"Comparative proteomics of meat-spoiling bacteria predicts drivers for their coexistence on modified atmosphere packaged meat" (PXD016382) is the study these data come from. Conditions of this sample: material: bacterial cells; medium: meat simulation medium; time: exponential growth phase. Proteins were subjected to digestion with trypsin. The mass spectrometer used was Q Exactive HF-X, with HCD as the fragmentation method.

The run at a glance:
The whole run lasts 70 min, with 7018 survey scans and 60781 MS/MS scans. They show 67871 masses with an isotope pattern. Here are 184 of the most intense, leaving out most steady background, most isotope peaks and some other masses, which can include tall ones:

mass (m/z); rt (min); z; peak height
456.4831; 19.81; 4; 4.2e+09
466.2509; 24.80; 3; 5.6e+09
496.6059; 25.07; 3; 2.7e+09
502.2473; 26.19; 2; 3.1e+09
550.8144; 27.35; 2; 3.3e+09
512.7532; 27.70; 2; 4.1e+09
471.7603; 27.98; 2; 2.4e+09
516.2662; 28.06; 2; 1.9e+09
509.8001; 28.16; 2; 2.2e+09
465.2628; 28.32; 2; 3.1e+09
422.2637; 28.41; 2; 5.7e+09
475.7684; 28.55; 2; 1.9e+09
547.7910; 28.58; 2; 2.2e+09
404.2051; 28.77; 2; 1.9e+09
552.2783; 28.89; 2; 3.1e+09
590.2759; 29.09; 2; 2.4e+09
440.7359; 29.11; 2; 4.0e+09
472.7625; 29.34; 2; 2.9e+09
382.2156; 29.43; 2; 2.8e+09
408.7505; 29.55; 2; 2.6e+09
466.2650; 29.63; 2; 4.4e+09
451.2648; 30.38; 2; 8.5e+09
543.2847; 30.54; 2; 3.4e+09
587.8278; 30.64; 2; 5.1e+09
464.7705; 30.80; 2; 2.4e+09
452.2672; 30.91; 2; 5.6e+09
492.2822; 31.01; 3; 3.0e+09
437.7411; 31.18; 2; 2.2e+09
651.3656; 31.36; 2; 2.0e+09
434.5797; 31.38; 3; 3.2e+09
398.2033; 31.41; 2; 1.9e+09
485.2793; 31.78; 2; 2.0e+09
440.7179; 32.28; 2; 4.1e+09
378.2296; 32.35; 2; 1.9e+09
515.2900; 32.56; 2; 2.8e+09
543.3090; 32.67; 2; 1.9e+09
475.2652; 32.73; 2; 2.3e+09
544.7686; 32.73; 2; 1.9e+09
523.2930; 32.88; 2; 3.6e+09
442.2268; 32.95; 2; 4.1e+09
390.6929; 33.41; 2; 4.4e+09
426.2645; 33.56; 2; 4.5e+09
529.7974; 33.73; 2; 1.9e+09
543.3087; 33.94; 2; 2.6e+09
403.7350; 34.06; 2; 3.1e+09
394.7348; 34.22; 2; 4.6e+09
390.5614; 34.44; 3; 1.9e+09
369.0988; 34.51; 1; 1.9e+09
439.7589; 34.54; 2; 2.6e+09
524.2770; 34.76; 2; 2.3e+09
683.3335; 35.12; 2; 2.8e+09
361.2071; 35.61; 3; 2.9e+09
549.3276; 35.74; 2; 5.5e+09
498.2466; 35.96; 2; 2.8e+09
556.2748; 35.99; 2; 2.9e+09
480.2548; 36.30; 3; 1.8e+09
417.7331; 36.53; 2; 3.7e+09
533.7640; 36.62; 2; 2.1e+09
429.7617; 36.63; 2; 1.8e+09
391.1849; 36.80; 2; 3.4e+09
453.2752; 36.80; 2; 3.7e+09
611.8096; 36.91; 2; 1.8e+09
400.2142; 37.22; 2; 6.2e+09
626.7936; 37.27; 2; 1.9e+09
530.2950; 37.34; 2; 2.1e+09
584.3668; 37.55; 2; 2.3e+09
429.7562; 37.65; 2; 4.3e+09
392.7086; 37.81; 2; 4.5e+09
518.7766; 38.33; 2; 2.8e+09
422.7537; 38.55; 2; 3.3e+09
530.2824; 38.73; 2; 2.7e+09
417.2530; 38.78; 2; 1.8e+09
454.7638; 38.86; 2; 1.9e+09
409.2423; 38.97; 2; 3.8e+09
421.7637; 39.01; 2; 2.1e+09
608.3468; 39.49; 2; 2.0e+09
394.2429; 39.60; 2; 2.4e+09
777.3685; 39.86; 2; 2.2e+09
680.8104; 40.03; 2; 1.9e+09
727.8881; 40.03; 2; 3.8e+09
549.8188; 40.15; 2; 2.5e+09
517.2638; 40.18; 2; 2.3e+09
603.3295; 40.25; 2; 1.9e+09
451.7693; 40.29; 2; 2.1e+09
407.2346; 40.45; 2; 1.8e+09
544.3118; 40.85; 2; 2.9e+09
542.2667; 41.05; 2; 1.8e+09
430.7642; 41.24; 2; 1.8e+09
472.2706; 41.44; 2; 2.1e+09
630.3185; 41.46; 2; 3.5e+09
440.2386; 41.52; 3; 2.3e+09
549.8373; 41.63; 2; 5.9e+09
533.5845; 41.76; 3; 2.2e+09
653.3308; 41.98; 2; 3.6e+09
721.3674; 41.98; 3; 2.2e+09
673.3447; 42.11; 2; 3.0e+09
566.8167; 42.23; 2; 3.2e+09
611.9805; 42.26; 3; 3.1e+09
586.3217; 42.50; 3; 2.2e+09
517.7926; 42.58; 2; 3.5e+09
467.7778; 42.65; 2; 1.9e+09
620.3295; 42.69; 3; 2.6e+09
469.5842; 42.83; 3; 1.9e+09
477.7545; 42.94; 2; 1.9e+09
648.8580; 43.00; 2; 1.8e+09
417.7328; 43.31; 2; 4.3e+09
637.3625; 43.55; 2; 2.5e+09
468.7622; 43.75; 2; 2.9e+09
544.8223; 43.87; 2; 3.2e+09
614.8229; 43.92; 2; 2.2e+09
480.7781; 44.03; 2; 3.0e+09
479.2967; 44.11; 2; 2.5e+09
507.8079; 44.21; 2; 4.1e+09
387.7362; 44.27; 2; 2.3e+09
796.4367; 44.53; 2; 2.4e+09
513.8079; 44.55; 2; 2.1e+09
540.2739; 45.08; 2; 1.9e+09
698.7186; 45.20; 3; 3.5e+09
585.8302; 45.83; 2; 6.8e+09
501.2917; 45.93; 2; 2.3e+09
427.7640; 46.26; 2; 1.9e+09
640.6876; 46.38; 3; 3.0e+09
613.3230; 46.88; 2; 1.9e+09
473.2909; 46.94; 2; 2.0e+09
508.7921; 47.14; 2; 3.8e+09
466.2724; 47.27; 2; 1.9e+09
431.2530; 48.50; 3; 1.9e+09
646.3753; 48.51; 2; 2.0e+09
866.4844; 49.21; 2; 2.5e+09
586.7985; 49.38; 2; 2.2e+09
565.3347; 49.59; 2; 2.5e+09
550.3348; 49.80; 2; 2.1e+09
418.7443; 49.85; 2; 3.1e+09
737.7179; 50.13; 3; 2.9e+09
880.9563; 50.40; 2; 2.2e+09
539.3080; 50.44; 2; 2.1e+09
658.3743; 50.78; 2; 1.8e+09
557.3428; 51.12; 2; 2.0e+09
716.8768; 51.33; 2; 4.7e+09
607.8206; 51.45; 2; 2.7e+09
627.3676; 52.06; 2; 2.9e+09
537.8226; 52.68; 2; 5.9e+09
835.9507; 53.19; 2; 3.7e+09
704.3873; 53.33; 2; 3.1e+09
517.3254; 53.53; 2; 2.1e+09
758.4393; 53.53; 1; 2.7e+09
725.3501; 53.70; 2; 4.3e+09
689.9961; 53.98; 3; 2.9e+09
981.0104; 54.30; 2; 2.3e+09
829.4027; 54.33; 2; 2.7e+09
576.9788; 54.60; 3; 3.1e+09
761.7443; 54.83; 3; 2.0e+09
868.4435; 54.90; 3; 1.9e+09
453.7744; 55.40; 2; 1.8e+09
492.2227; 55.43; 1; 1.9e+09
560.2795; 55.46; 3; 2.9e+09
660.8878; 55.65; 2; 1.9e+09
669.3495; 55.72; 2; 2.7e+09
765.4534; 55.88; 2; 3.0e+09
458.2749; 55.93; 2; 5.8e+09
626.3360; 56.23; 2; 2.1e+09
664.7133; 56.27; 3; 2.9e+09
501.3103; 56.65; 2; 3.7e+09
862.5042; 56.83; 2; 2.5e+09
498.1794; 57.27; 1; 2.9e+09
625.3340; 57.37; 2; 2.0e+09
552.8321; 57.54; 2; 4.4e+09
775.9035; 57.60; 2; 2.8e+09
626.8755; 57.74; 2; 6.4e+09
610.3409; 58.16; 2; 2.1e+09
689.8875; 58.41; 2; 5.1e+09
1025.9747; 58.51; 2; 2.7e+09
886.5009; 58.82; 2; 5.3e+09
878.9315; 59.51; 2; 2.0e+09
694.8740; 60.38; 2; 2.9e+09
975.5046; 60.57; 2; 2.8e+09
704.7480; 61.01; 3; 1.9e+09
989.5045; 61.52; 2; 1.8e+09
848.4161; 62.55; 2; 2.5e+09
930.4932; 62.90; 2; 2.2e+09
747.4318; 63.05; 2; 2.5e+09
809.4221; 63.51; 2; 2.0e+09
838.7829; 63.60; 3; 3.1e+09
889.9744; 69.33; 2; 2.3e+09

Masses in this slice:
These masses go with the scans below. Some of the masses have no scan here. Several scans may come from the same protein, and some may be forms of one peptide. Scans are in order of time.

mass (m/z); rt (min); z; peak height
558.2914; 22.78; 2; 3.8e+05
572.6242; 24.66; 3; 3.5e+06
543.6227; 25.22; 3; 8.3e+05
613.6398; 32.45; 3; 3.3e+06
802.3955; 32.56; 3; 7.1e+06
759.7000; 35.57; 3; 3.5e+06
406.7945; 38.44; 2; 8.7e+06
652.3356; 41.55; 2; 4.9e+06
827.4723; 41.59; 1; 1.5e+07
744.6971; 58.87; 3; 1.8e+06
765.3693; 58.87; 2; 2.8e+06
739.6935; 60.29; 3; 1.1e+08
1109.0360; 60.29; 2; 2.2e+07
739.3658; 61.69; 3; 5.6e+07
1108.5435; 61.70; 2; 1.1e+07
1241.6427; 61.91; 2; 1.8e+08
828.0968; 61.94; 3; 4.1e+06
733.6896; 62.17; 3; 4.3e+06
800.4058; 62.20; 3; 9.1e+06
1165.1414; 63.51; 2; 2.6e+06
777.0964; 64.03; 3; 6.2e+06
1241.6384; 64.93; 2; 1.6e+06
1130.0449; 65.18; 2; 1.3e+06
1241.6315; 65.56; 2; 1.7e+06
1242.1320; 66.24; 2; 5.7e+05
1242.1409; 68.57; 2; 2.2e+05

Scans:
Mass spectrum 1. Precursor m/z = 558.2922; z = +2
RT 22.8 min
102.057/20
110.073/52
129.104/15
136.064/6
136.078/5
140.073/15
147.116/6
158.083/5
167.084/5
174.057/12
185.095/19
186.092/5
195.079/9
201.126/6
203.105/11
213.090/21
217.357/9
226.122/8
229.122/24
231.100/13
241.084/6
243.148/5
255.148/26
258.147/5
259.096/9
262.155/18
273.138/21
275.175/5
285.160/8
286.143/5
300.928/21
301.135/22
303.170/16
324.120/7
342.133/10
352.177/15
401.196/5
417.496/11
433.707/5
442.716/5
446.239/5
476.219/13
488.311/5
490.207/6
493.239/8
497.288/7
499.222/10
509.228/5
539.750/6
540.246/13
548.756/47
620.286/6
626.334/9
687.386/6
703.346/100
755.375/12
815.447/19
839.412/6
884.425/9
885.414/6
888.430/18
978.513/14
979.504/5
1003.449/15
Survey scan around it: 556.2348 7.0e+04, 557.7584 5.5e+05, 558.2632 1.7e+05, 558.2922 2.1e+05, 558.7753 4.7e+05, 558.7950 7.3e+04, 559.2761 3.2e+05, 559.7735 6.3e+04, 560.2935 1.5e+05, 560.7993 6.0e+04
Peak annotations: immonium H 110.07, y1-H2O 129.10, immonium Y 136.08, y1 147.12, y2-H2O 243.15, a2 273.14, b2 301.14, y4 446.24, y6 687.39, y8 815.45, y9 978.51
Matches:
1. HYGALQGQNK (0.85)
2. something else (0.15)
Source protein: 2,3-bisphosphoglycerate-dependent phosphoglycerate mutase (gpmA, A0AB35G0W1)

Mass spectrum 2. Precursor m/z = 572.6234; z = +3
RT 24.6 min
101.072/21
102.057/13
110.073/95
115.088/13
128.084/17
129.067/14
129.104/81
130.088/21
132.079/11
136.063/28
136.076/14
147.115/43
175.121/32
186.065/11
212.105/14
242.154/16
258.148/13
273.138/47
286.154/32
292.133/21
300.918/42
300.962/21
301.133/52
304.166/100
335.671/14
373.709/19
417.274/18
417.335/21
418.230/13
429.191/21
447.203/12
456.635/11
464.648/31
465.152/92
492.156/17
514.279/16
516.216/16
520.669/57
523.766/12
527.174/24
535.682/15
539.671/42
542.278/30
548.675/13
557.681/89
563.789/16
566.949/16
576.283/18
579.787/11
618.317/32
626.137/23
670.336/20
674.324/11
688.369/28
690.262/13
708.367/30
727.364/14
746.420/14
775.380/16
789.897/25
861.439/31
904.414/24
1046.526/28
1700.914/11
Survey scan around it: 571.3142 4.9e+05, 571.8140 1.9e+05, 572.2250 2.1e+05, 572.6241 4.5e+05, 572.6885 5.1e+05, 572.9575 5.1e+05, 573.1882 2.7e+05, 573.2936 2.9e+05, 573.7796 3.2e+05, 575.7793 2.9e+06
Relative to scan 1, this peptide measures about 600.28 Da heavier. Recurring here: that scan's b2 and y1. Shifted by that mass: that scan's y4 to 1046.53 (y10 here).
Peak annotations: immonium Q 101.07, immonium E 102.06, immonium H 110.07, y1-H2O 129.10, y1-NH3 130.09, immonium Y 136.08, y1 147.12, GAL internal 242.15, y2-H2O 258.15, a2 273.14, YGA internal 292.13, b2 301.13, b6++ 335.67, y7++ 373.71, y4 418.23, b4 429.19, a5 514.28, y10++ 523.77, b5 542.28, parent-NH3+++ 566.95, b11-H2O++ 576.28, y6 618.32, b6 670.34, y14++ 708.37, b7 727.36, y7 746.42, y15++ 789.90, y8 861.44, y10 1046.53
Matches:
1. HYGALQGQN(+0.98)KAEAAEK (0.99)
Source protein: 2,3-bisphosphoglycerate-dependent phosphoglycerate mutase (gpmA, A0AB35G0W1)

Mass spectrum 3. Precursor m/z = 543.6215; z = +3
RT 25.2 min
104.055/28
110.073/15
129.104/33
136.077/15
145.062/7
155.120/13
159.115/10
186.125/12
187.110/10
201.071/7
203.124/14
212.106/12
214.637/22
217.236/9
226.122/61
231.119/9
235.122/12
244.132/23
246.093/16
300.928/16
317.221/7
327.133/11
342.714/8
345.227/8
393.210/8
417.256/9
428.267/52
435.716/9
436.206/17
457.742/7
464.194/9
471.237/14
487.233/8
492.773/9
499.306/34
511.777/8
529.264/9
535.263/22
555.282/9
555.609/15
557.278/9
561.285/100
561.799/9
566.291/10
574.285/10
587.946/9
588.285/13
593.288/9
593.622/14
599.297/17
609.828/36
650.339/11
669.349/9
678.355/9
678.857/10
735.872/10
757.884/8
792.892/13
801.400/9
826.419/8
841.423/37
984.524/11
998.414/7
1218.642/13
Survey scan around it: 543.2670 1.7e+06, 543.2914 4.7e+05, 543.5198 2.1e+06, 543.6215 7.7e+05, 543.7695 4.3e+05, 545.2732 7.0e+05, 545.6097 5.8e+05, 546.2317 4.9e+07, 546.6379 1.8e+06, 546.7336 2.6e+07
Peak annotations: immonium H 110.07, y1-H2O 129.10, immonium Y 136.08, y2-NH3 244.13, b7++ 435.72, b8++ 471.24, y5-NH3 557.28, y5 574.29, b5 650.34, y13++ 757.88
Matches:
1. LNERHYGALQGQNK isolated at M+1 (0.60)
2. something else (0.40)
Source protein: 2,3-bisphosphoglycerate-dependent phosphoglycerate mutase (gpmA, A0AB35G0W1), if the peptide is right

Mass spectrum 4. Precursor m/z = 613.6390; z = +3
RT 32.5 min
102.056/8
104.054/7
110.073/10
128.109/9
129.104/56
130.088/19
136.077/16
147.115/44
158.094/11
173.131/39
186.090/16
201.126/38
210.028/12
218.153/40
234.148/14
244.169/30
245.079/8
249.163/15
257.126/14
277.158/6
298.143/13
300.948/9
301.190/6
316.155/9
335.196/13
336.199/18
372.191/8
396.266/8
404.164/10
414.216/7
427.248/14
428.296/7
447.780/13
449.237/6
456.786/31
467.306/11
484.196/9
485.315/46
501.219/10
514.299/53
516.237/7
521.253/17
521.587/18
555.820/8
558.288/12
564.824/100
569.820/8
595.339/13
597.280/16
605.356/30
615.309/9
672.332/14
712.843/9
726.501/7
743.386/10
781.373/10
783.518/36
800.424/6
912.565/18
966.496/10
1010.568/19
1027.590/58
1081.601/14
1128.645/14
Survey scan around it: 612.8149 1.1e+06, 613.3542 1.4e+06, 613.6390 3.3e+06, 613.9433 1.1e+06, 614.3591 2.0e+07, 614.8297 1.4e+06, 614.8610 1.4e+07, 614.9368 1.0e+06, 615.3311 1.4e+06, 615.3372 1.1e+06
Peak annotations: immonium H 110.07, y1-H2O 129.10, y1-NH3 130.09, immonium Y 136.08, y1 147.12, y2 234.15, a2 249.16, b2 277.16, b3 414.22, y14+++ 521.25, y14+++ isotope 521.59, y13++ 712.84, y14++ 781.37
Matches:
1. IYHFNKDGDADSIQSK isolated at M+1 (0.60)
2. something else (0.40)
Source protein: Enterotoxin (KII88_03905, A0AB35FYU5), if the peptide is right

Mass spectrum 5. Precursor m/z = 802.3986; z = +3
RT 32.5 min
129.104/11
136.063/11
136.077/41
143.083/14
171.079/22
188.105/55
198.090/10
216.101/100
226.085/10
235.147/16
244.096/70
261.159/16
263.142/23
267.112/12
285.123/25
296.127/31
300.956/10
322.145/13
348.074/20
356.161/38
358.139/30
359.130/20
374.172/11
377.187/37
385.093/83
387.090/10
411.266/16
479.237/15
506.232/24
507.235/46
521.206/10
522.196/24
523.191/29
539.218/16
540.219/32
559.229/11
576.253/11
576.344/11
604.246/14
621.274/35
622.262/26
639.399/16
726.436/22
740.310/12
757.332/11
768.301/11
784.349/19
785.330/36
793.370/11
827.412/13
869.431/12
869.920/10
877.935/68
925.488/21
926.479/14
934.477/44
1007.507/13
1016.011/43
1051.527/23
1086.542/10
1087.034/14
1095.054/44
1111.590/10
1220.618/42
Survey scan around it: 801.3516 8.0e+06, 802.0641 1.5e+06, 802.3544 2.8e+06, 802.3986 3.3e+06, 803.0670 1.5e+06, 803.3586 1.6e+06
Peak annotations: y1-H2O 129.10, immonium Y 136.08, a2 188.11, b2-H2O 198.09, b2 216.10, b3-H2O 285.12, SAY internal 322.15, b4-H2O 356.16, b4 374.17, y5 639.40, y15++ 827.41, y16-NH3++ 869.43, y16++ 877.94, y8 925.49, y17++ 934.48, y18-NH3++ 1007.51, y18++ 1016.01, y19++ 1051.53, y20-NH3++ 1086.54, y20-NH3++ isotope 1087.03, y20++ 1095.05, y10 1111.59
Matches:
1. NTSAYITNNADQSVNGDHNLKK isolated at M+1 (0.90)
Source protein: Enterotoxin (KII88_03905, A0AB35FYU5)

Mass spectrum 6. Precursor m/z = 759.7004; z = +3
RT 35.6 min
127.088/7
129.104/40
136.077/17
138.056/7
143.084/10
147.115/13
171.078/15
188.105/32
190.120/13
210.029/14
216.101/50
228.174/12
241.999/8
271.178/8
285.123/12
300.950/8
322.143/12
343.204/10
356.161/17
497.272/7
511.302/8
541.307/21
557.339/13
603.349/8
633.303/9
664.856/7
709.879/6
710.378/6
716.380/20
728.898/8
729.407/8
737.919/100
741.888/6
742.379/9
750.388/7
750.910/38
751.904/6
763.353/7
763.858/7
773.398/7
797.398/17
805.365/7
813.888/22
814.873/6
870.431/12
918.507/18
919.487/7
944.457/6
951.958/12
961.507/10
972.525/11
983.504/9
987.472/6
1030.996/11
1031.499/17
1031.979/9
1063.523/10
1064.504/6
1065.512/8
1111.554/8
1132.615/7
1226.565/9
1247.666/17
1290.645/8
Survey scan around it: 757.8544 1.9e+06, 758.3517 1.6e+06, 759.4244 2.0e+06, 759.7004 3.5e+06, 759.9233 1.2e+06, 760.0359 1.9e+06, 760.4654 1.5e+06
Peak annotations: y1-H2O 129.10, immonium Y 136.08, y1 147.12, a2 188.11, b2 216.10, b3-H2O 285.12, SAY internal 322.14, b4-H2O 356.16, y4 511.30, b6-NH3 633.30, y14++ 763.35, y14++ isotope 763.86, y7 797.40, y15-NH3++ 805.37, y15++ 813.89, y16++ 870.43, y17++ 951.96, y9 983.50, y18++ 987.47, y19++ 1031.00, y19++ isotope 1031.50, y10 1111.55, y11 1226.57
Matches:
1. NTSAYITNNADQSVNGDHNLK isolated at M+1 (0.99)
Source protein: Enterotoxin (KII88_03905, A0AB35FYU5)

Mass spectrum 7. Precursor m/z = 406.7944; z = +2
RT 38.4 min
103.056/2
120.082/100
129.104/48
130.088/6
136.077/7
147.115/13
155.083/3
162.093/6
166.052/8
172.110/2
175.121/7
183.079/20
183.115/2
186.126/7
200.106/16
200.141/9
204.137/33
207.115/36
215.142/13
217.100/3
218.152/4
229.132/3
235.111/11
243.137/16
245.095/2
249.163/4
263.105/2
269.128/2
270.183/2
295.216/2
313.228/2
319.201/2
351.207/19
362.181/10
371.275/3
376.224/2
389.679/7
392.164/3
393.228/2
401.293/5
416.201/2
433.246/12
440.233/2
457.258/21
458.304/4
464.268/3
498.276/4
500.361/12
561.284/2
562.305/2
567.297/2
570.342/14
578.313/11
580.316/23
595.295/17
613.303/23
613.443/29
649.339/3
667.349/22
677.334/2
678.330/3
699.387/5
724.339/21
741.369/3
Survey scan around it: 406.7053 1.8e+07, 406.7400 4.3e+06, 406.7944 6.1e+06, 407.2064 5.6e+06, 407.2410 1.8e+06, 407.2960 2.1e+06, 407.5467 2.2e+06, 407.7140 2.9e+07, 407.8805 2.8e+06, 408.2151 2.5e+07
Peak annotations: y1 175.12, b2-NH3 183.12, b2 200.14, b3-H2O 295.22, b3 313.23, y6++ 371.28, y3 401.29, y4 500.36, y5 613.44
Matches:
1. AKLVLIR (0.80)
2. something else (0.20)
Source protein: 2,3-bisphosphoglycerate-dependent phosphoglycerate mutase (gpmA, A0AB35G0W1), if the peptide is right
Probably mixed in: FSFGGTAK, charge 2, m/z 407.71; its peaks: y1 147.12, y2 218.15, b2 235.11, y3 319.20, y4 376.22, y5 433.25, y6 580.32, y7 667.35

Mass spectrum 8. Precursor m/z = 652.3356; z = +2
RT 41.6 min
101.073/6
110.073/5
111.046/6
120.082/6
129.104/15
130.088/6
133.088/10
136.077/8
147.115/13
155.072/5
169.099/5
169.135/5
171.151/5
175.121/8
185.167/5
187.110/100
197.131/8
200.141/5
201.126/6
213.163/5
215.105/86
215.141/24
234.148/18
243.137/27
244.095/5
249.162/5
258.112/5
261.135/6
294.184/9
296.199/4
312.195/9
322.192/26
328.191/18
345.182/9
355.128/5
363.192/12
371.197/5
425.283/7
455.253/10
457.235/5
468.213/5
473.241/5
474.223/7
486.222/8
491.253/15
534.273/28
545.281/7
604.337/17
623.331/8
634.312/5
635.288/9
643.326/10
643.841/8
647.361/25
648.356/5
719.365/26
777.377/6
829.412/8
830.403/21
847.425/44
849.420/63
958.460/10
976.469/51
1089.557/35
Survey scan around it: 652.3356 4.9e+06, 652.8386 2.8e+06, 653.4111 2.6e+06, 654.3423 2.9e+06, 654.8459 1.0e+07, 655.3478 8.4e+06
Peak annotations: immonium Q 101.07, y1-H2O 129.10, y1-NH3 130.09, y1 147.12, VL-CO internal 185.17, a2 187.11, VL internal 213.16, b2 215.11, LE-CO internal 215.14, y2 234.15, LE internal 243.14, QD internal 244.10, EQ internal 258.11, b3 328.19, y3-H2O 345.18, y3 363.19, LEQ internal 371.20, b4 457.24, y4-H2O 473.24, y4-NH3 474.22, LEQD internal 486.22, y4 491.25, y9++ 545.28, y5 604.34, parent-H2O++ 643.33, y6 719.37, y7-H2O 829.41, y7-NH3 830.40, y7 847.43, y8-H2O 958.46, y8 976.47, y9 1089.56
Matches:
1. DVLEQDLQESK (0.90)
Source protein: Enterotoxin (KII88_03905, A0AB35FYU5)

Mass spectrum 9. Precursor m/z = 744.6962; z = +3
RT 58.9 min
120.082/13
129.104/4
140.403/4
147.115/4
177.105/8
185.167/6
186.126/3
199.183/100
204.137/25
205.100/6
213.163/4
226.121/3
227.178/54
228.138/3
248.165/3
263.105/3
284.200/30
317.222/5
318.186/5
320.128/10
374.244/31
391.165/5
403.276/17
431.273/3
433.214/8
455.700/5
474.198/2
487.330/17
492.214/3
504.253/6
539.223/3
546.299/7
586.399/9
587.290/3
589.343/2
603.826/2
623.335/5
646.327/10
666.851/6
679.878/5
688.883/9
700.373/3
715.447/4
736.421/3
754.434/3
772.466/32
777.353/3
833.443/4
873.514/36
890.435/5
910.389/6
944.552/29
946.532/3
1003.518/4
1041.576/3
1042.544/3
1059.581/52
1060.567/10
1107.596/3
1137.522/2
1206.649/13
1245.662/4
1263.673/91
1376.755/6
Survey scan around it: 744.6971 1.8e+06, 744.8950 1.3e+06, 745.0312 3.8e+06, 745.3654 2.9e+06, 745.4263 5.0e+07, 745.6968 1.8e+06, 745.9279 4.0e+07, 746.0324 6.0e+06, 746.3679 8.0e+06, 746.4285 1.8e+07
Peak annotations: no assignments
Matches: not identified

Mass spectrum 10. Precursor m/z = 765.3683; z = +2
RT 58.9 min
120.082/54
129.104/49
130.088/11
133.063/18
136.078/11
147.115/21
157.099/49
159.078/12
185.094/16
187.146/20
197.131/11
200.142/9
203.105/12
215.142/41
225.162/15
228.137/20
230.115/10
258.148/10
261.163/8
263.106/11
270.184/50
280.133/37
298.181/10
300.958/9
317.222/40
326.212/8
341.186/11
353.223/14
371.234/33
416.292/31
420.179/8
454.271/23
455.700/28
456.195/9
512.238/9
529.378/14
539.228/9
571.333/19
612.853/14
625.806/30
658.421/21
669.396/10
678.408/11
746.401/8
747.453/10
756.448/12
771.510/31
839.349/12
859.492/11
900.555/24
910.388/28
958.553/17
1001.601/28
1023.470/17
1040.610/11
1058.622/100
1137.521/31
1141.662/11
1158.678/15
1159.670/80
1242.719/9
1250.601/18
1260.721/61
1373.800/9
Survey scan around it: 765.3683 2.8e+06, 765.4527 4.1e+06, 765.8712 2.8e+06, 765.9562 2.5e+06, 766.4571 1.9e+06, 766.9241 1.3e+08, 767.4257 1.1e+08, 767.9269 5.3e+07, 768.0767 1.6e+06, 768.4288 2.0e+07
Peak annotations: immonium F 120.08, y1 133.06, y2-NH3 263.11, y2 280.13, b7++ 420.18, b8++ 455.70, b9++ 512.24, b5 539.23, b11++ 625.81, b7 839.35, b8 910.39, b9 1023.47, b10 1137.52, b11 1250.60
Matches:
1. HGQSEWNALNLFN (0.99)
Source protein: 2,3-bisphosphoglycerate-dependent phosphoglycerate mutase (gpmA, A0AB35G0W1)

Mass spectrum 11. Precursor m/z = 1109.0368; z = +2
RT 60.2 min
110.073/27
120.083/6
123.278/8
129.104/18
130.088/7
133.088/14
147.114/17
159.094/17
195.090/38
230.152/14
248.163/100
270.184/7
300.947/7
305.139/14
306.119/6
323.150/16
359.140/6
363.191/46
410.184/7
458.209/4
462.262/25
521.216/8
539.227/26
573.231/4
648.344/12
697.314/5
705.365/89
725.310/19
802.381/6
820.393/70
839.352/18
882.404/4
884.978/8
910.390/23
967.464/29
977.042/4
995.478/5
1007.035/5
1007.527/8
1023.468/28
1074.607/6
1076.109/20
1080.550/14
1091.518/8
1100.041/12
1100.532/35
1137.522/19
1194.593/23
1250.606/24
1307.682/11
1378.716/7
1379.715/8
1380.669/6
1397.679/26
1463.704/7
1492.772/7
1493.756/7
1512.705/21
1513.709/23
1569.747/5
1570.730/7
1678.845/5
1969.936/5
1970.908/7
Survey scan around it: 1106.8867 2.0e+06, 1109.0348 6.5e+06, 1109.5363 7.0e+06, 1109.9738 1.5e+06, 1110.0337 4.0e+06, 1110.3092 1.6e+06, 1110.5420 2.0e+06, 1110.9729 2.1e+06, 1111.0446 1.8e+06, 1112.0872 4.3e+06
Against scan 10, the neutral mass is about 687.34 Da heavier. Shared peaks include that scan's b5, b7, b8, b9, b10 and b11. Moved by the same mass: that scan's y1 to 820.39 (y7 here), y2 to 967.46 (y8 here).
Peak annotations: immonium H 110.07, immonium F 120.08, y1-H2O 129.10, y1-NH3 130.09, y1 147.11, immonium W 159.09, b2 195.09, y2-H2O 230.15, y2 248.16, b3-H2O 305.14, b3 323.15, N(+0.98)GW internal 359.14, y3 363.19, b4 410.18, N(+0.98)GWV internal 458.21, y4 462.26, b5-H2O 521.22, b5 539.23, y5 648.34, a6 697.31, y6 705.37, b6 725.31, y7-H2O 802.38, y7 820.39, b7 839.35, b8 910.39, y8 967.46, a9 995.48, b9 1023.47, y9 1080.55, parent-NH3++ 1100.53, b10 1137.52, y10 1194.59, b11 1250.61, y11 1307.68, y12 1378.72, y12 isotope 1379.72, b12 1397.68, y13 1492.77, b13 1512.71, b13 isotope 1513.71, y14 1678.85
Matches:
1. HGQSEWNALNLFN(+0.98)GWVDTK (0.99)
Source protein: 2,3-bisphosphoglycerate-dependent phosphoglycerate mutase (gpmA, A0AB35G0W1)

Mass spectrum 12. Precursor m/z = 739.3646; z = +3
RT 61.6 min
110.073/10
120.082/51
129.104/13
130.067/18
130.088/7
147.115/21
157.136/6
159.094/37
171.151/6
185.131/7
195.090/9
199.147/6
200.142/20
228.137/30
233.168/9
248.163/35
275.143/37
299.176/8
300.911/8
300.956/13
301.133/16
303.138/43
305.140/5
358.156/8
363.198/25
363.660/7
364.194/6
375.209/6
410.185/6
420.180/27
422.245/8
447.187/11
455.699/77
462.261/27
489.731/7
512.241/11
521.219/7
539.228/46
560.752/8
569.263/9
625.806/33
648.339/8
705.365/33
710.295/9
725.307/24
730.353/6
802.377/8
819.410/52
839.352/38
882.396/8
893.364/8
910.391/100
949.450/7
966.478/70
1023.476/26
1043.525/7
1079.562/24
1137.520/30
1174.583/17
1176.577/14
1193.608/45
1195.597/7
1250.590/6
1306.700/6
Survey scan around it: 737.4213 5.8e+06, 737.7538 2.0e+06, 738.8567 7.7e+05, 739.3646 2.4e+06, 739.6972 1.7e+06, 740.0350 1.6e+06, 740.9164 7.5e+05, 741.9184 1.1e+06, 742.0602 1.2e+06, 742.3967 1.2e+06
Against scan 11, the neutral mass is about 0.99 Da lighter. The peaks in common include that scan's b8, b9, b10, y1, y2, y4, y5 and y6. Moved by the same mass: scan 11's y7 to 819.41, y8 to 966.48, y9 to 1079.56, y10 to 1193.61, y11 to 1306.70.
Peak annotations: immonium H 110.07, immonium F 120.08, y1-H2O 129.10, y1-NH3 130.09, y1 147.12, AL-CO internal 157.14, immonium W 159.09, AL internal 185.13, b2 195.09, LN-CO internal 200.14, LN internal 228.14, y2 248.16, NAL internal 299.18, WN internal 301.13, b3-H2O 305.14, NGW internal 358.16, NLF internal 375.21, b4 410.19, b7++ 420.18, b8-NH3++ 447.19, b8++ 455.70, y4 462.26, b9++ 512.24, b5-H2O 521.22, b5 539.23, b10-NH3++ 560.75, b10++ 569.26, b11++ 625.81, y5 648.34, y6 705.37, b6 725.31, y7-NH3 802.38, y7 819.41, b7 839.35, a8 882.40, b8-NH3 893.36, b8 910.39, y8-NH3 949.45, y8 966.48, b9 1023.48, y9 1079.56, b10 1137.52, y10-NH3 1176.58, y10 1193.61, y11 1306.70
Matches:
1. HGQSEWNALNLFNGWVDTK (0.99)
Source protein: 2,3-bisphosphoglycerate-dependent phosphoglycerate mutase (gpmA, A0AB35G0W1)

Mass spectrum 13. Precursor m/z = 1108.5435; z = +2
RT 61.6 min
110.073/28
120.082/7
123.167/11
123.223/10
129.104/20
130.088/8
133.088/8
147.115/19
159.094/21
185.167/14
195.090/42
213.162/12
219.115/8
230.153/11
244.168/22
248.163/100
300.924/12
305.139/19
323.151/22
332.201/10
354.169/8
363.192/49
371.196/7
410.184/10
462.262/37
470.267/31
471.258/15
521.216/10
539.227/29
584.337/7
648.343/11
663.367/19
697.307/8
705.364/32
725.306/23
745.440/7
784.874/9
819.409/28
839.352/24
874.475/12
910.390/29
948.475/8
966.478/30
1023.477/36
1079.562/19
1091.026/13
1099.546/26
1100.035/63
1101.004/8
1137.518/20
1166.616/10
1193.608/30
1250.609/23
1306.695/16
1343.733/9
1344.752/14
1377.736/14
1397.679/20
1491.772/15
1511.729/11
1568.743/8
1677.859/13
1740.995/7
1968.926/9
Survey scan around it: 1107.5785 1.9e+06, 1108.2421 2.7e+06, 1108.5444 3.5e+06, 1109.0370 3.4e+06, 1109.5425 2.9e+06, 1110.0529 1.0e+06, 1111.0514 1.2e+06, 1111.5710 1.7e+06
Same neutral mass as scan 12, at another charge and at about the same time. Recurring here: that scan's y4, y5, y6, y7, y8, y9, y10 and y11.
Peak annotations: immonium H 110.07, immonium F 120.08, y1-H2O 129.10, y1-NH3 130.09, y1 147.12, immonium W 159.09, b2 195.09, y2-H2O 230.15, y2 248.16, b3-H2O 305.14, b3 323.15, y3 363.19, b4 410.18, y4 462.26, b5-H2O 521.22, b5 539.23, y5 648.34, y6 705.36, b6 725.31, b14++ 784.87, y7 819.41, b7 839.35, b8 910.39, y8-H2O 948.48, y8 966.48, b9 1023.48, y9 1079.56, parent-H2O++ 1099.55, parent-NH3++ 1100.04, b10 1137.52, y10 1193.61, b11 1250.61, y11 1306.70, y12 1377.74, b12 1397.68, y13 1491.77, b13 1511.73, b14 1568.74, y14 1677.86, b17 1968.93
Matches:
1. HGQSEWNALNLFNGWVDTK (0.99)
Source protein: 2,3-bisphosphoglycerate-dependent phosphoglycerate mutase (gpmA, A0AB35G0W1)

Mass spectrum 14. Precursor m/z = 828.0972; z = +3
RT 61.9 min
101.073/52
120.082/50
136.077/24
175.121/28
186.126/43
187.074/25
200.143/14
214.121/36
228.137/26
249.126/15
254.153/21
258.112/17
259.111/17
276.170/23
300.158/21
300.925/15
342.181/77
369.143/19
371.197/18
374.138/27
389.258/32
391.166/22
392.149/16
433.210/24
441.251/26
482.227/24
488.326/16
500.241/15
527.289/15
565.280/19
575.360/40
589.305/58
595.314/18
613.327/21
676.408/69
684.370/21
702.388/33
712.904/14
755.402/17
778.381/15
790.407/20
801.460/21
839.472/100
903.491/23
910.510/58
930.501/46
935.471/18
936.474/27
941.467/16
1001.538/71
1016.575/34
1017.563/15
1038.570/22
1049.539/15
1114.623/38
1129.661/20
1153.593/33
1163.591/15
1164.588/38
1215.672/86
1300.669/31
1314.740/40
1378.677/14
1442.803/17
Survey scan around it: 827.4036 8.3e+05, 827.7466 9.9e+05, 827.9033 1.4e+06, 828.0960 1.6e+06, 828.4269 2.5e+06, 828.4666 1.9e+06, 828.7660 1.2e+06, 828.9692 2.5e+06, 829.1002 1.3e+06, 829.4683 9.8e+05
Peak annotations: immonium Q 101.07, immonium F 120.08, immonium Y 136.08, y1 175.12, y3-H2O++ 186.13, GE internal 187.07, b3 258.11, y2 276.17, GEL internal 300.16, b4-H2O 369.14, AGEL internal 371.20, y3 389.26, QFD internal 391.17, b5-H2O 482.23, y4 488.33, b5 500.24, y5 575.36, b6-H2O 595.31, b6 613.33, y6 676.41, b7 684.37, b8 755.40, y7 839.47, y8 910.51, b10 941.47, y9 1038.57, y10 1153.59, y11 1300.67
Matches:
1. EAGELLAAEGIQFDQAYTSVLTR (0.99)
Source protein: 2,3-bisphosphoglycerate-dependent phosphoglycerate mutase (gpmA, A0AB35G0W1)
Probably mixed in: NVQVTLAEVLGVEER, charge 2, m/z 828.46; its peaks: b2 214.12, b3 342.18, y3 433.21, b4 441.25, y5 589.31, y6 702.39, y7 801.46, y8 930.50, y9 1001.54, y10 1114.62, y11 1215.67, y12 1314.74, y13 1442.80

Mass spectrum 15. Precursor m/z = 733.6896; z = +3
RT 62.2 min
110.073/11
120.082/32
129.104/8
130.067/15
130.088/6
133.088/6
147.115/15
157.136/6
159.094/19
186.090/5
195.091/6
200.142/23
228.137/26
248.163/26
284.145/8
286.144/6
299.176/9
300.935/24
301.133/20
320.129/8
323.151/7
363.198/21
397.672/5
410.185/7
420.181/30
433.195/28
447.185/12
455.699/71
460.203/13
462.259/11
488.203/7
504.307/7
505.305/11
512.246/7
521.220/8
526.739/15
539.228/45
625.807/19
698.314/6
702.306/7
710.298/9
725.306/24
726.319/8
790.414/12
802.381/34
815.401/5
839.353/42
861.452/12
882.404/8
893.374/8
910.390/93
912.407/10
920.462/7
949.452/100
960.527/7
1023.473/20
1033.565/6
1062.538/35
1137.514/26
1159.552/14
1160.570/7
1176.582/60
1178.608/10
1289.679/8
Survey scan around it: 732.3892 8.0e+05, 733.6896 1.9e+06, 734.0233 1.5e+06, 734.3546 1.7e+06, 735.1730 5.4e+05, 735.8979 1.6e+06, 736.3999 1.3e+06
Relative to scan 12, this peptide measures about 17.03 Da lighter. Shared peaks include that scan's b8++, b9, b9++, b10, b11++, y1, y2 and y4. Shifted by that mass: scan 12's y7 to 802.38, y8 to 949.45, y9 to 1062.54, y10 to 1176.58, y11 to 1289.68.
Peak annotations: immonium H 110.07, immonium F 120.08, y1-H2O 129.10, y1-NH3 130.09, y1 147.12, immonium W 159.09, GQ internal 186.09, b2 195.09, LN-CO internal 200.14, LN internal 228.14, y2 248.16, NAL internal 299.18, WN internal 301.13, b3 323.15, b4 410.19, b7++ 420.18, b8-NH3++ 447.19, b8++ 455.70, y4 462.26, b9++ 512.25, b5-H2O 521.22, b5 539.23, b11++ 625.81, b6 725.31, y7 802.38, b7 839.35, b8 910.39, y8 949.45, b9 1023.47, y9 1062.54, b10 1137.51, y10-NH3 1159.55, y10 1176.58, y11 1289.68
Matches:
1. HGQSEWNALNLFN(-17.03)GWVDTK (0.70)
2. something else (0.30)
Source protein: 2,3-bisphosphoglycerate-dependent phosphoglycerate mutase (gpmA, A0AB35G0W1), if the peptide is right

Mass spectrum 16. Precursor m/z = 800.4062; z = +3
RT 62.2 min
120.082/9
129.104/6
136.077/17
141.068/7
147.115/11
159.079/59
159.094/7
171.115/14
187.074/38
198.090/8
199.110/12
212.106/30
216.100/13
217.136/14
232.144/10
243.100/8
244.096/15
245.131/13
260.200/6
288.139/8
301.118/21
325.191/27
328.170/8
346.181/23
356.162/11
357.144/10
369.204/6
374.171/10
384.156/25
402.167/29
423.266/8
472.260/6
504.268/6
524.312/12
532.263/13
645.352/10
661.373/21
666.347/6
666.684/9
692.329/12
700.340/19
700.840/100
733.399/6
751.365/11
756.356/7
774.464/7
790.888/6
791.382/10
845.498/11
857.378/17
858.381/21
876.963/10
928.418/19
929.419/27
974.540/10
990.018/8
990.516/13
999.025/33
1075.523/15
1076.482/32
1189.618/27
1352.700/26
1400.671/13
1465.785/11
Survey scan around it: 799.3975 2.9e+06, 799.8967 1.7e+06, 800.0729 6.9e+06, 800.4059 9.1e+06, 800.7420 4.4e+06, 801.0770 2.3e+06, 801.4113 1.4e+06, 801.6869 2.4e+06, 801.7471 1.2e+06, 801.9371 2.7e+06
Peak annotations: immonium F 120.08, y1-H2O 129.10, immonium Y 136.08, y1 147.12, a2 159.08, immonium W 159.09, TP-CO internal 171.12, b2 187.07, TP internal 199.11, a3 216.10, PF-CO internal 217.14, b3 244.10, PF internal 245.13, y2 260.20, TW internal 288.14, b4 301.12, TPF-H2O internal 328.17, TPF internal 346.18, a5 374.17, b5-H2O 384.16, b5 402.17, y3 423.27, y4 524.31, PFTW internal 532.26, PFTWL internal 645.35, y5 661.37, y12++ 733.40, y6 774.46, y7 845.50, y14++ 876.96, y8 974.54, y16-H2O++ 990.02, y16-NH3++ 990.52, y16++ 999.03, y11 1352.70, y12 1465.79
Matches:
1. DAGGTPFTWLYNTEAIHTYLK isolated at M+1 (0.99)
Source protein: Enterotoxin (KII88_03905, A0AB35FYU5)

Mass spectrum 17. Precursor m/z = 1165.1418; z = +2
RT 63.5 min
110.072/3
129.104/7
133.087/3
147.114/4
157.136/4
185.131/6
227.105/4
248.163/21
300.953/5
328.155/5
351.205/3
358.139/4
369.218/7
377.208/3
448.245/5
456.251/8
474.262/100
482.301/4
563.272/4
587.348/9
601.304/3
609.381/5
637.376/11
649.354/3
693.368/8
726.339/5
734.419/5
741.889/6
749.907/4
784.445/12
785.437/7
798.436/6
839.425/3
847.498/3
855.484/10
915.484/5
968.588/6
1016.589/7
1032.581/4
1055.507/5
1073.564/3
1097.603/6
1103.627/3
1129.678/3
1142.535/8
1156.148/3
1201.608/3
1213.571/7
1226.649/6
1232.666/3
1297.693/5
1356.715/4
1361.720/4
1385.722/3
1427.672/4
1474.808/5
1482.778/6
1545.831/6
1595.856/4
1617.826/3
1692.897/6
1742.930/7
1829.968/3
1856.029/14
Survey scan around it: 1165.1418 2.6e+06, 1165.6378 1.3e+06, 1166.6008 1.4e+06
Peak annotations: immonium H 110.07, y1-H2O 129.10, y1 147.11, a2 157.14, b2 185.13, PE internal 227.11, y2 248.16, PET internal 328.16, b4-H2O 369.22, y3 377.21, y4-H2O 456.25, y4 474.26, b5-H2O 482.30, y5 587.35, a6 609.38, b6 637.38, b12++ 649.35, y6 734.42, b14++ 741.89, b7 784.45, b15++ 798.44, y7 847.50, b8 855.48, y16++ 915.48, y9 1032.58, b10 1097.60, y10 1103.63, parent-H2O++ 1156.15, b11 1226.65, y11 1232.67, b12 1297.69, y12 1361.72, y13 1474.81, b14 1482.78, y14 1545.83, b15 1595.86, y15 1692.90, b16 1742.93, y16 1829.97, b17 1856.03
Matches:
1. AITTLHFALEEAGQLFIPETK (0.99)
Source protein: a variant or close relative of 2,3-bisphosphoglycerate-dependent phosphoglycerate mutase (gpmA, A0AB35G0W1)

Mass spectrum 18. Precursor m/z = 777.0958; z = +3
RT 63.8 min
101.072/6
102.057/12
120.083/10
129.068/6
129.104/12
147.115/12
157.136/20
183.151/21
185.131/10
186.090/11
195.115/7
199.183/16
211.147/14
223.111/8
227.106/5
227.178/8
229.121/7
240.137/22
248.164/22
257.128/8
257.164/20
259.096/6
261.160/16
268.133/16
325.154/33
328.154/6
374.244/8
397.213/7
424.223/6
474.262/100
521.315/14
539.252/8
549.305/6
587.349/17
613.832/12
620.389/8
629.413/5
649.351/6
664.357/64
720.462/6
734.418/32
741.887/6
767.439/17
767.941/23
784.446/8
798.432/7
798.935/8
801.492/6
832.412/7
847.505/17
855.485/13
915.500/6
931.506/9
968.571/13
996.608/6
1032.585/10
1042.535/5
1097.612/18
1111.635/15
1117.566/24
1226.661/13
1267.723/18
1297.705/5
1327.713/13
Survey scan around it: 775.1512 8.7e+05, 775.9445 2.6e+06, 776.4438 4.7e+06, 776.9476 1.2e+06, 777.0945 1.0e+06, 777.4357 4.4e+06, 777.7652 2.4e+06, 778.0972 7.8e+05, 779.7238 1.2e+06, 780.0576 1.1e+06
Same neutral mass as scan 17, in a different charge state and at about the same time. Shared peaks include that scan's b15++, y1, y2, y4, y5, y6, y7 and y9.
Peak annotations: immonium Q 101.07, immonium E 102.06, immonium F 120.08, y1-H2O 129.10, y1 147.12, a2 157.14, b2 185.13, y4-NH3++ 229.12, y2 248.16, AGQ internal 257.13, PET internal 328.15, y4 474.26, b10++ 549.31, y5 587.35, b11++ 613.83, b12++ 649.35, y6 734.42, b14++ 741.89, b7 784.45, b15++ 798.43, b15++ isotope 798.94, y7 847.51, b8 855.49, b9 968.57, y9 1032.59, b10 1097.61, b11 1226.66, b12 1297.71
Matches:
1. AITTLHFALEEAGQLFIPETK (0.99)
Source protein: a variant or close relative of 2,3-bisphosphoglycerate-dependent phosphoglycerate mutase (gpmA, A0AB35G0W1)

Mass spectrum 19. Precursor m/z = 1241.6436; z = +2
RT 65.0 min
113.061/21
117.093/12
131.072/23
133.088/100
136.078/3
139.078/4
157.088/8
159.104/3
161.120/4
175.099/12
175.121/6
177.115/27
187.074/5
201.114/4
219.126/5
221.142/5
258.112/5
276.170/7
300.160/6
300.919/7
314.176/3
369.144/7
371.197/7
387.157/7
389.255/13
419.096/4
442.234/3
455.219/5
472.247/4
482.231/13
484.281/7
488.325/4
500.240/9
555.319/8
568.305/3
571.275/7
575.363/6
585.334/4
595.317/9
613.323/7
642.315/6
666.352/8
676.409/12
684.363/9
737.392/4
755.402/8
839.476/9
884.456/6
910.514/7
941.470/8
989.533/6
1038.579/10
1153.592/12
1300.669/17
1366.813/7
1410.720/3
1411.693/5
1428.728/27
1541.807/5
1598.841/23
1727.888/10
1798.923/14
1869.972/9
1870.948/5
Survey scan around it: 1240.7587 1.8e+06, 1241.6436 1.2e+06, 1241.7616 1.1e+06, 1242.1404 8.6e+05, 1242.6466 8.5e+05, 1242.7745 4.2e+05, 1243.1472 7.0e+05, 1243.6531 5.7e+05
Same neutral mass as scan 14, at another charge, but 3 min later. The peaks in common include that scan's y4, y5, y6, y7, y8, y9, y10 and y11.
Peak annotations: immonium Y 136.08, y1 175.12, GE internal 187.07, b3 258.11, y2 276.17, GEL internal 300.16, b4-H2O 369.14, AGEL internal 371.20, b4 387.16, y3 389.26, a5 472.25, b5-H2O 482.23, y4 488.33, b5 500.24, y5 575.36, a6 585.33, b6-H2O 595.32, b6 613.32, y11-NH3++ 642.32, b7-H2O 666.35, y6 676.41, b7 684.36, b8-H2O 737.39, b8 755.40, y7 839.48, b9 884.46, y8 910.51, b10 941.47, y9 1038.58, y10 1153.59, y11 1300.67, y12-H2O 1410.72, y12-NH3 1411.69, y12 1428.73, y13 1541.81, y14 1598.84, y15 1727.89, y16 1798.92, y17 1869.97
Matches:
1. EAGELLAAEGIQFDQAYTSVLTR (0.99)
Source protein: 2,3-bisphosphoglycerate-dependent phosphoglycerate mutase (gpmA, A0AB35G0W1)

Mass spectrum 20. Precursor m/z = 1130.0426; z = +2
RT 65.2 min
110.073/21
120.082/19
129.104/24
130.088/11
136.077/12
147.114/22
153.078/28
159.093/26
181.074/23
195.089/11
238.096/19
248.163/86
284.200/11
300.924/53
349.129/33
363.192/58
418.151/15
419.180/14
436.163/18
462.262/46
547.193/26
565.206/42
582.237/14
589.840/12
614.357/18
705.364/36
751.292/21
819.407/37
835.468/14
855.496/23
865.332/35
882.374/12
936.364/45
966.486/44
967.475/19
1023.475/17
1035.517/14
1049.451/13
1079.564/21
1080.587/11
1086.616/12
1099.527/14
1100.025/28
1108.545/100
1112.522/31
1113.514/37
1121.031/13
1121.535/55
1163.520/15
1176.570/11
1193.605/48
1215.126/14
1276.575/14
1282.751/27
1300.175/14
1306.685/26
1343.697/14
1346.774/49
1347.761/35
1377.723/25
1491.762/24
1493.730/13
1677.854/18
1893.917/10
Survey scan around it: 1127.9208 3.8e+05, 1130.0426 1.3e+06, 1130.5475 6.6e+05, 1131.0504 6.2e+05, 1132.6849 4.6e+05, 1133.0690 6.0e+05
Compared with scan 13, the neutral mass is about 43.00 Da heavier. Recurring here: scan 13's y7, y8, y9, y10, y11, y12, y13 and y14. Shifted by that mass: scan 13's b2 to 238.10, b5 to 582.24.
Peak annotations: immonium H 110.07, immonium F 120.08, y1-H2O 129.10, y1-NH3 130.09, y1 147.11, a1 153.08, immonium W 159.09, b1 181.07, b2 238.10, y2 248.16, b3-NH3 349.13, y3 363.19, b4-NH3 436.16, y4 462.26, b5-NH3 565.21, b5 582.24, y6 705.36, b6-NH3 751.29, y7 819.41, b7-NH3 865.33, b8-NH3 936.36, y8 966.49, b9-NH3 1049.45, y9 1079.56, parent-H2O++ 1121.03, parent-NH3++ 1121.54, y10-NH3 1176.57, y10 1193.61, b11-NH3 1276.58, y11 1306.69, y12 1377.72, y13 1491.76, y14 1677.85, y16 1893.92
Matches:
1. (+43.01)-HGQSEWNALNLFNGWVDTK (0.90)
Source protein: 2,3-bisphosphoglycerate-dependent phosphoglycerate mutase (gpmA, A0AB35G0W1)

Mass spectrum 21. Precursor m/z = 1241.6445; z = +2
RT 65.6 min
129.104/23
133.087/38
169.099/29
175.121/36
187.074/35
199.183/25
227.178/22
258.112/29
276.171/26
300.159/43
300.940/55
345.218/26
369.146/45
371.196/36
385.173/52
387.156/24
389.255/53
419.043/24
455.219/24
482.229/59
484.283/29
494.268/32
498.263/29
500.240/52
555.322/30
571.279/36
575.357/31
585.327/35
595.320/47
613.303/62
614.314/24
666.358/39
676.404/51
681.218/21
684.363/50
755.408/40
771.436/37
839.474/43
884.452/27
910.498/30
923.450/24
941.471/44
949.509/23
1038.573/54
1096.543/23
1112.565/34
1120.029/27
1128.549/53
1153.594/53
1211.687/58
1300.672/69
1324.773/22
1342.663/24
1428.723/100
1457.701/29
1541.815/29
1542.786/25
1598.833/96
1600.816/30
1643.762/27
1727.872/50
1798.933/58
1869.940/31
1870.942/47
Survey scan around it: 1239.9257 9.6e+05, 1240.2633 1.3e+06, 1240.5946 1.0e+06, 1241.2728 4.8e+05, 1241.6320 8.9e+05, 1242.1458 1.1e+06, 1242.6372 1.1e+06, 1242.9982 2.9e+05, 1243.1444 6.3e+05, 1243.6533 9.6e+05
The same precursor as scan 19. Recurring here: that scan's y10, y11, y12, y13, y14, y15, y16 and y17.
Peak annotations: y1 175.12, GE internal 187.07, LL-CO internal 199.18, LL internal 227.18, b3 258.11, y2 276.17, GEL internal 300.16, b4-H2O 369.15, AGEL internal 371.20, b4 387.16, y3 389.26, b5-H2O 482.23, b5 500.24, y5 575.36, b6-H2O 595.32, b7-H2O 666.36, y6 676.40, b7 684.36, b8 755.41, y7 839.47, b9 884.45, y8 910.50, b10-H2O 923.45, b10 941.47, y9 1038.57, y10 1153.59, y11 1300.67, y12 1428.72, y13 1541.82, y14 1598.83, y15 1727.87, y16 1798.93, y17 1869.94, y17 isotope 1870.94
Matches:
1. EAGELLAAEGIQFDQAYTSVLTR (0.99)
Source protein: 2,3-bisphosphoglycerate-dependent phosphoglycerate mutase (gpmA, A0AB35G0W1)

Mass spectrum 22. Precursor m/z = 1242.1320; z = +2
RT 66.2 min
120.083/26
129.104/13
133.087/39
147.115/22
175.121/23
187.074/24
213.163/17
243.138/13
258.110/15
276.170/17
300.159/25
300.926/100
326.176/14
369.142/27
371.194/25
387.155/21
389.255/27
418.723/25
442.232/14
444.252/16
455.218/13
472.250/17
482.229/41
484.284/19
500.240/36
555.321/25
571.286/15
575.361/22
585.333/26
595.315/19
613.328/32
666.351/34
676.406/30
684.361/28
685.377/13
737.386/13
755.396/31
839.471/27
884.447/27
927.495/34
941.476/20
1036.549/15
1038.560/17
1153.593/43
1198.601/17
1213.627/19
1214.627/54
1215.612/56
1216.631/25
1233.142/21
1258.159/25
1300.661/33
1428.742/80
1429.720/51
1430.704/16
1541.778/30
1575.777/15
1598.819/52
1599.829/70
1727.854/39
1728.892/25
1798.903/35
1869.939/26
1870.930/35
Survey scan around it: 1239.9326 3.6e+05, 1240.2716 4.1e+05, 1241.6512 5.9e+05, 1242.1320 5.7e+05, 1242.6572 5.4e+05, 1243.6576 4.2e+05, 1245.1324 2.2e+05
Peak annotations: immonium F 120.08, y1 175.12, GE internal 187.07, VL internal 213.16, EL internal 243.14, b3 258.11, y2 276.17, GEL internal 300.16, b4-H2O 369.14, AGEL internal 371.19, b4 387.16, y3 389.26, b5-H2O 482.23, b5 500.24, y5 575.36, a6 585.33, b6-H2O 595.32, b6 613.33, b7-H2O 666.35, y6 676.41, b7 684.36, b8-H2O 737.39, b8 755.40, y7 839.47, b9 884.45, b10 941.48, b11-H2O 1036.55, y9 1038.56, y10 1153.59, parent-NH3++ 1233.14, y11 1300.66, y12 1428.74, y13 1541.78, y14 1598.82, y14 isotope 1599.83, y15 1727.85, y16 1798.90, y17 1869.94, y17 isotope 1870.93
Matches:
1. EAGELLAAEGIQFDQAYTSVLTR isolated at M+1 (0.80)
2. EAGELLAAEGIQ(+0.98)FDQAYTSVLTR (0.10)
A deamidated peptide is hard to tell from a heavier isotope of the unmodified one.
Source protein: 2,3-bisphosphoglycerate-dependent phosphoglycerate mutase (gpmA, A0AB35G0W1)

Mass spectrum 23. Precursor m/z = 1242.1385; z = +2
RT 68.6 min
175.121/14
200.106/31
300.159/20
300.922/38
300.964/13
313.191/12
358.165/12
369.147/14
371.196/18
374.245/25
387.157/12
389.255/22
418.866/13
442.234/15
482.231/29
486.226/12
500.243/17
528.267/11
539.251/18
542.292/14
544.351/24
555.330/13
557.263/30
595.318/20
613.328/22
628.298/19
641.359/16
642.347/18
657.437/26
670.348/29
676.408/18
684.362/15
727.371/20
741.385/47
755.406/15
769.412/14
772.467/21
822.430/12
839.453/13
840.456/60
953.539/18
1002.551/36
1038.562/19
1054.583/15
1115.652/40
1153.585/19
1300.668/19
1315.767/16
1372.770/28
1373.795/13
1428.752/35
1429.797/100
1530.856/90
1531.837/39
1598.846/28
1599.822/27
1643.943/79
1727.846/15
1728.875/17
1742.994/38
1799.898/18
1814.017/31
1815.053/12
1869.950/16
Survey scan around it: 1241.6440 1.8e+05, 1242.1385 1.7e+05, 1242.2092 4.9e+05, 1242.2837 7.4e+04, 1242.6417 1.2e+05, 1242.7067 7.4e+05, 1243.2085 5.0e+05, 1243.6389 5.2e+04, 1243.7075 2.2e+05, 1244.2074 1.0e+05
Against scan 21, this peptide measures about 0.99 Da heavier. The peaks in common include scan 21's b7, b8, y1, y3, y6, y9, y10 and y11. Moved by the same mass: scan 21's y14 to 1599.82, y15 to 1728.88, y16 to 1799.90.
Peak annotations: y1 175.12, GEL internal 300.16, b4-H2O 369.15, AGEL internal 371.20, b4 387.16, y3 389.26, b5-H2O 482.23, b5 500.24, b6-H2O 595.32, b6 613.33, y6 676.41, b7 684.36, b8 755.41, y9 1038.56, y10 1153.59, y11 1300.67, y14 1599.82, y15 1728.88, y16 1799.90
Matches:
1. EAGELLAAEGIQ(+0.98)FDQAYTSVLTR (0.50)
2. EAGELLAAEGIQFDQAYTSVLTR isolated at M+1 (0.30)
3. something else (0.20)
A deamidated peptide is hard to tell from a heavier isotope of the unmodified one.
Source protein: 2,3-bisphosphoglycerate-dependent phosphoglycerate mutase (gpmA, A0AB35G0W1), if the peptide is right

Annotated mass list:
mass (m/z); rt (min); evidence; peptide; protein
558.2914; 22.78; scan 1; HYGALQGQNK; gpmA
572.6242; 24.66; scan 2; HYGALQGQN(+0.98)KAEAAEK; gpmA
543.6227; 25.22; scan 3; LNERHYGALQGQNK isolated at M+1 (uncertain); gpmA, if the peptide is right
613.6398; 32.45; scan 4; IYHFNKDGDADSIQSK isolated at M+1 (uncertain); Enterotoxin (A0AB35FYU5), if the peptide is right
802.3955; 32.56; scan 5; NTSAYITNNADQSVNGDHNLKK isolated at M+1; Enterotoxin (A0AB35FYU5)
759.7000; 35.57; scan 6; NTSAYITNNADQSVNGDHNLK isolated at M+1; Enterotoxin (A0AB35FYU5)
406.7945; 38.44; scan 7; AKLVLIR (uncertain); gpmA, if the peptide is right
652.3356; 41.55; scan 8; DVLEQDLQESK; Enterotoxin (A0AB35FYU5)
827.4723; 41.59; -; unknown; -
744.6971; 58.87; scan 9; unknown; -
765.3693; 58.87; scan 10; HGQSEWNALNLFN; gpmA
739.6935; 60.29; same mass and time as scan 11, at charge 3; HGQSEWNALNLFN(+0.98)GWVDTK; gpmA
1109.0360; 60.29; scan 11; HGQSEWNALNLFN(+0.98)GWVDTK; gpmA
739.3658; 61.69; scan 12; HGQSEWNALNLFNGWVDTK; gpmA
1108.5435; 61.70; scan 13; HGQSEWNALNLFNGWVDTK; gpmA
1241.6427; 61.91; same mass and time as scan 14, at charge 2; EAGELLAAEGIQFDQAYTSVLTR; gpmA
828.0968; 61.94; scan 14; EAGELLAAEGIQFDQAYTSVLTR; gpmA
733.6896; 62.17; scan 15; HGQSEWNALNLFN(-17.03)GWVDTK (uncertain); gpmA, if the peptide is right
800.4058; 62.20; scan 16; DAGGTPFTWLYNTEAIHTYLK isolated at M+1; Enterotoxin (A0AB35FYU5)
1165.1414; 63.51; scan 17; AITTLHFALEEAGQLFIPETK; a variant or close relative of gpmA
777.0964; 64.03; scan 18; AITTLHFALEEAGQLFIPETK; a variant or close relative of gpmA
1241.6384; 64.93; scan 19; EAGELLAAEGIQFDQAYTSVLTR; gpmA
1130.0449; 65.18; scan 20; (+43.01)-HGQSEWNALNLFNGWVDTK; gpmA
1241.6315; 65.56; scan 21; EAGELLAAEGIQFDQAYTSVLTR; gpmA
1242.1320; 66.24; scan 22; EAGELLAAEGIQFDQAYTSVLTR isolated at M+1 (uncertain); gpmA
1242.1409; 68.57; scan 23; EAGELLAAEGIQ(+0.98)FDQAYTSVLTR (uncertain); gpmA, if the peptide is right

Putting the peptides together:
- Scans 1, 2, 10, 11, 12, 13, 14, 17, 18, 19, 20, 21 and 22: 6 peptides of 2,3-bisphosphoglycerate-dependent phosphoglycerate mutase (gpmA, A0AB35G0W1) or of its close relatives. Scans 3, 7, 15 and 23 may belong here too.
- Scans 5, 6, 8 and 16: 4 peptides of Enterotoxin (KII88_03905, A0AB35FYU5). These scans cover residues 621-642, 675-685 and 733-753 of its 842 residues. Scan 4 may belong here too.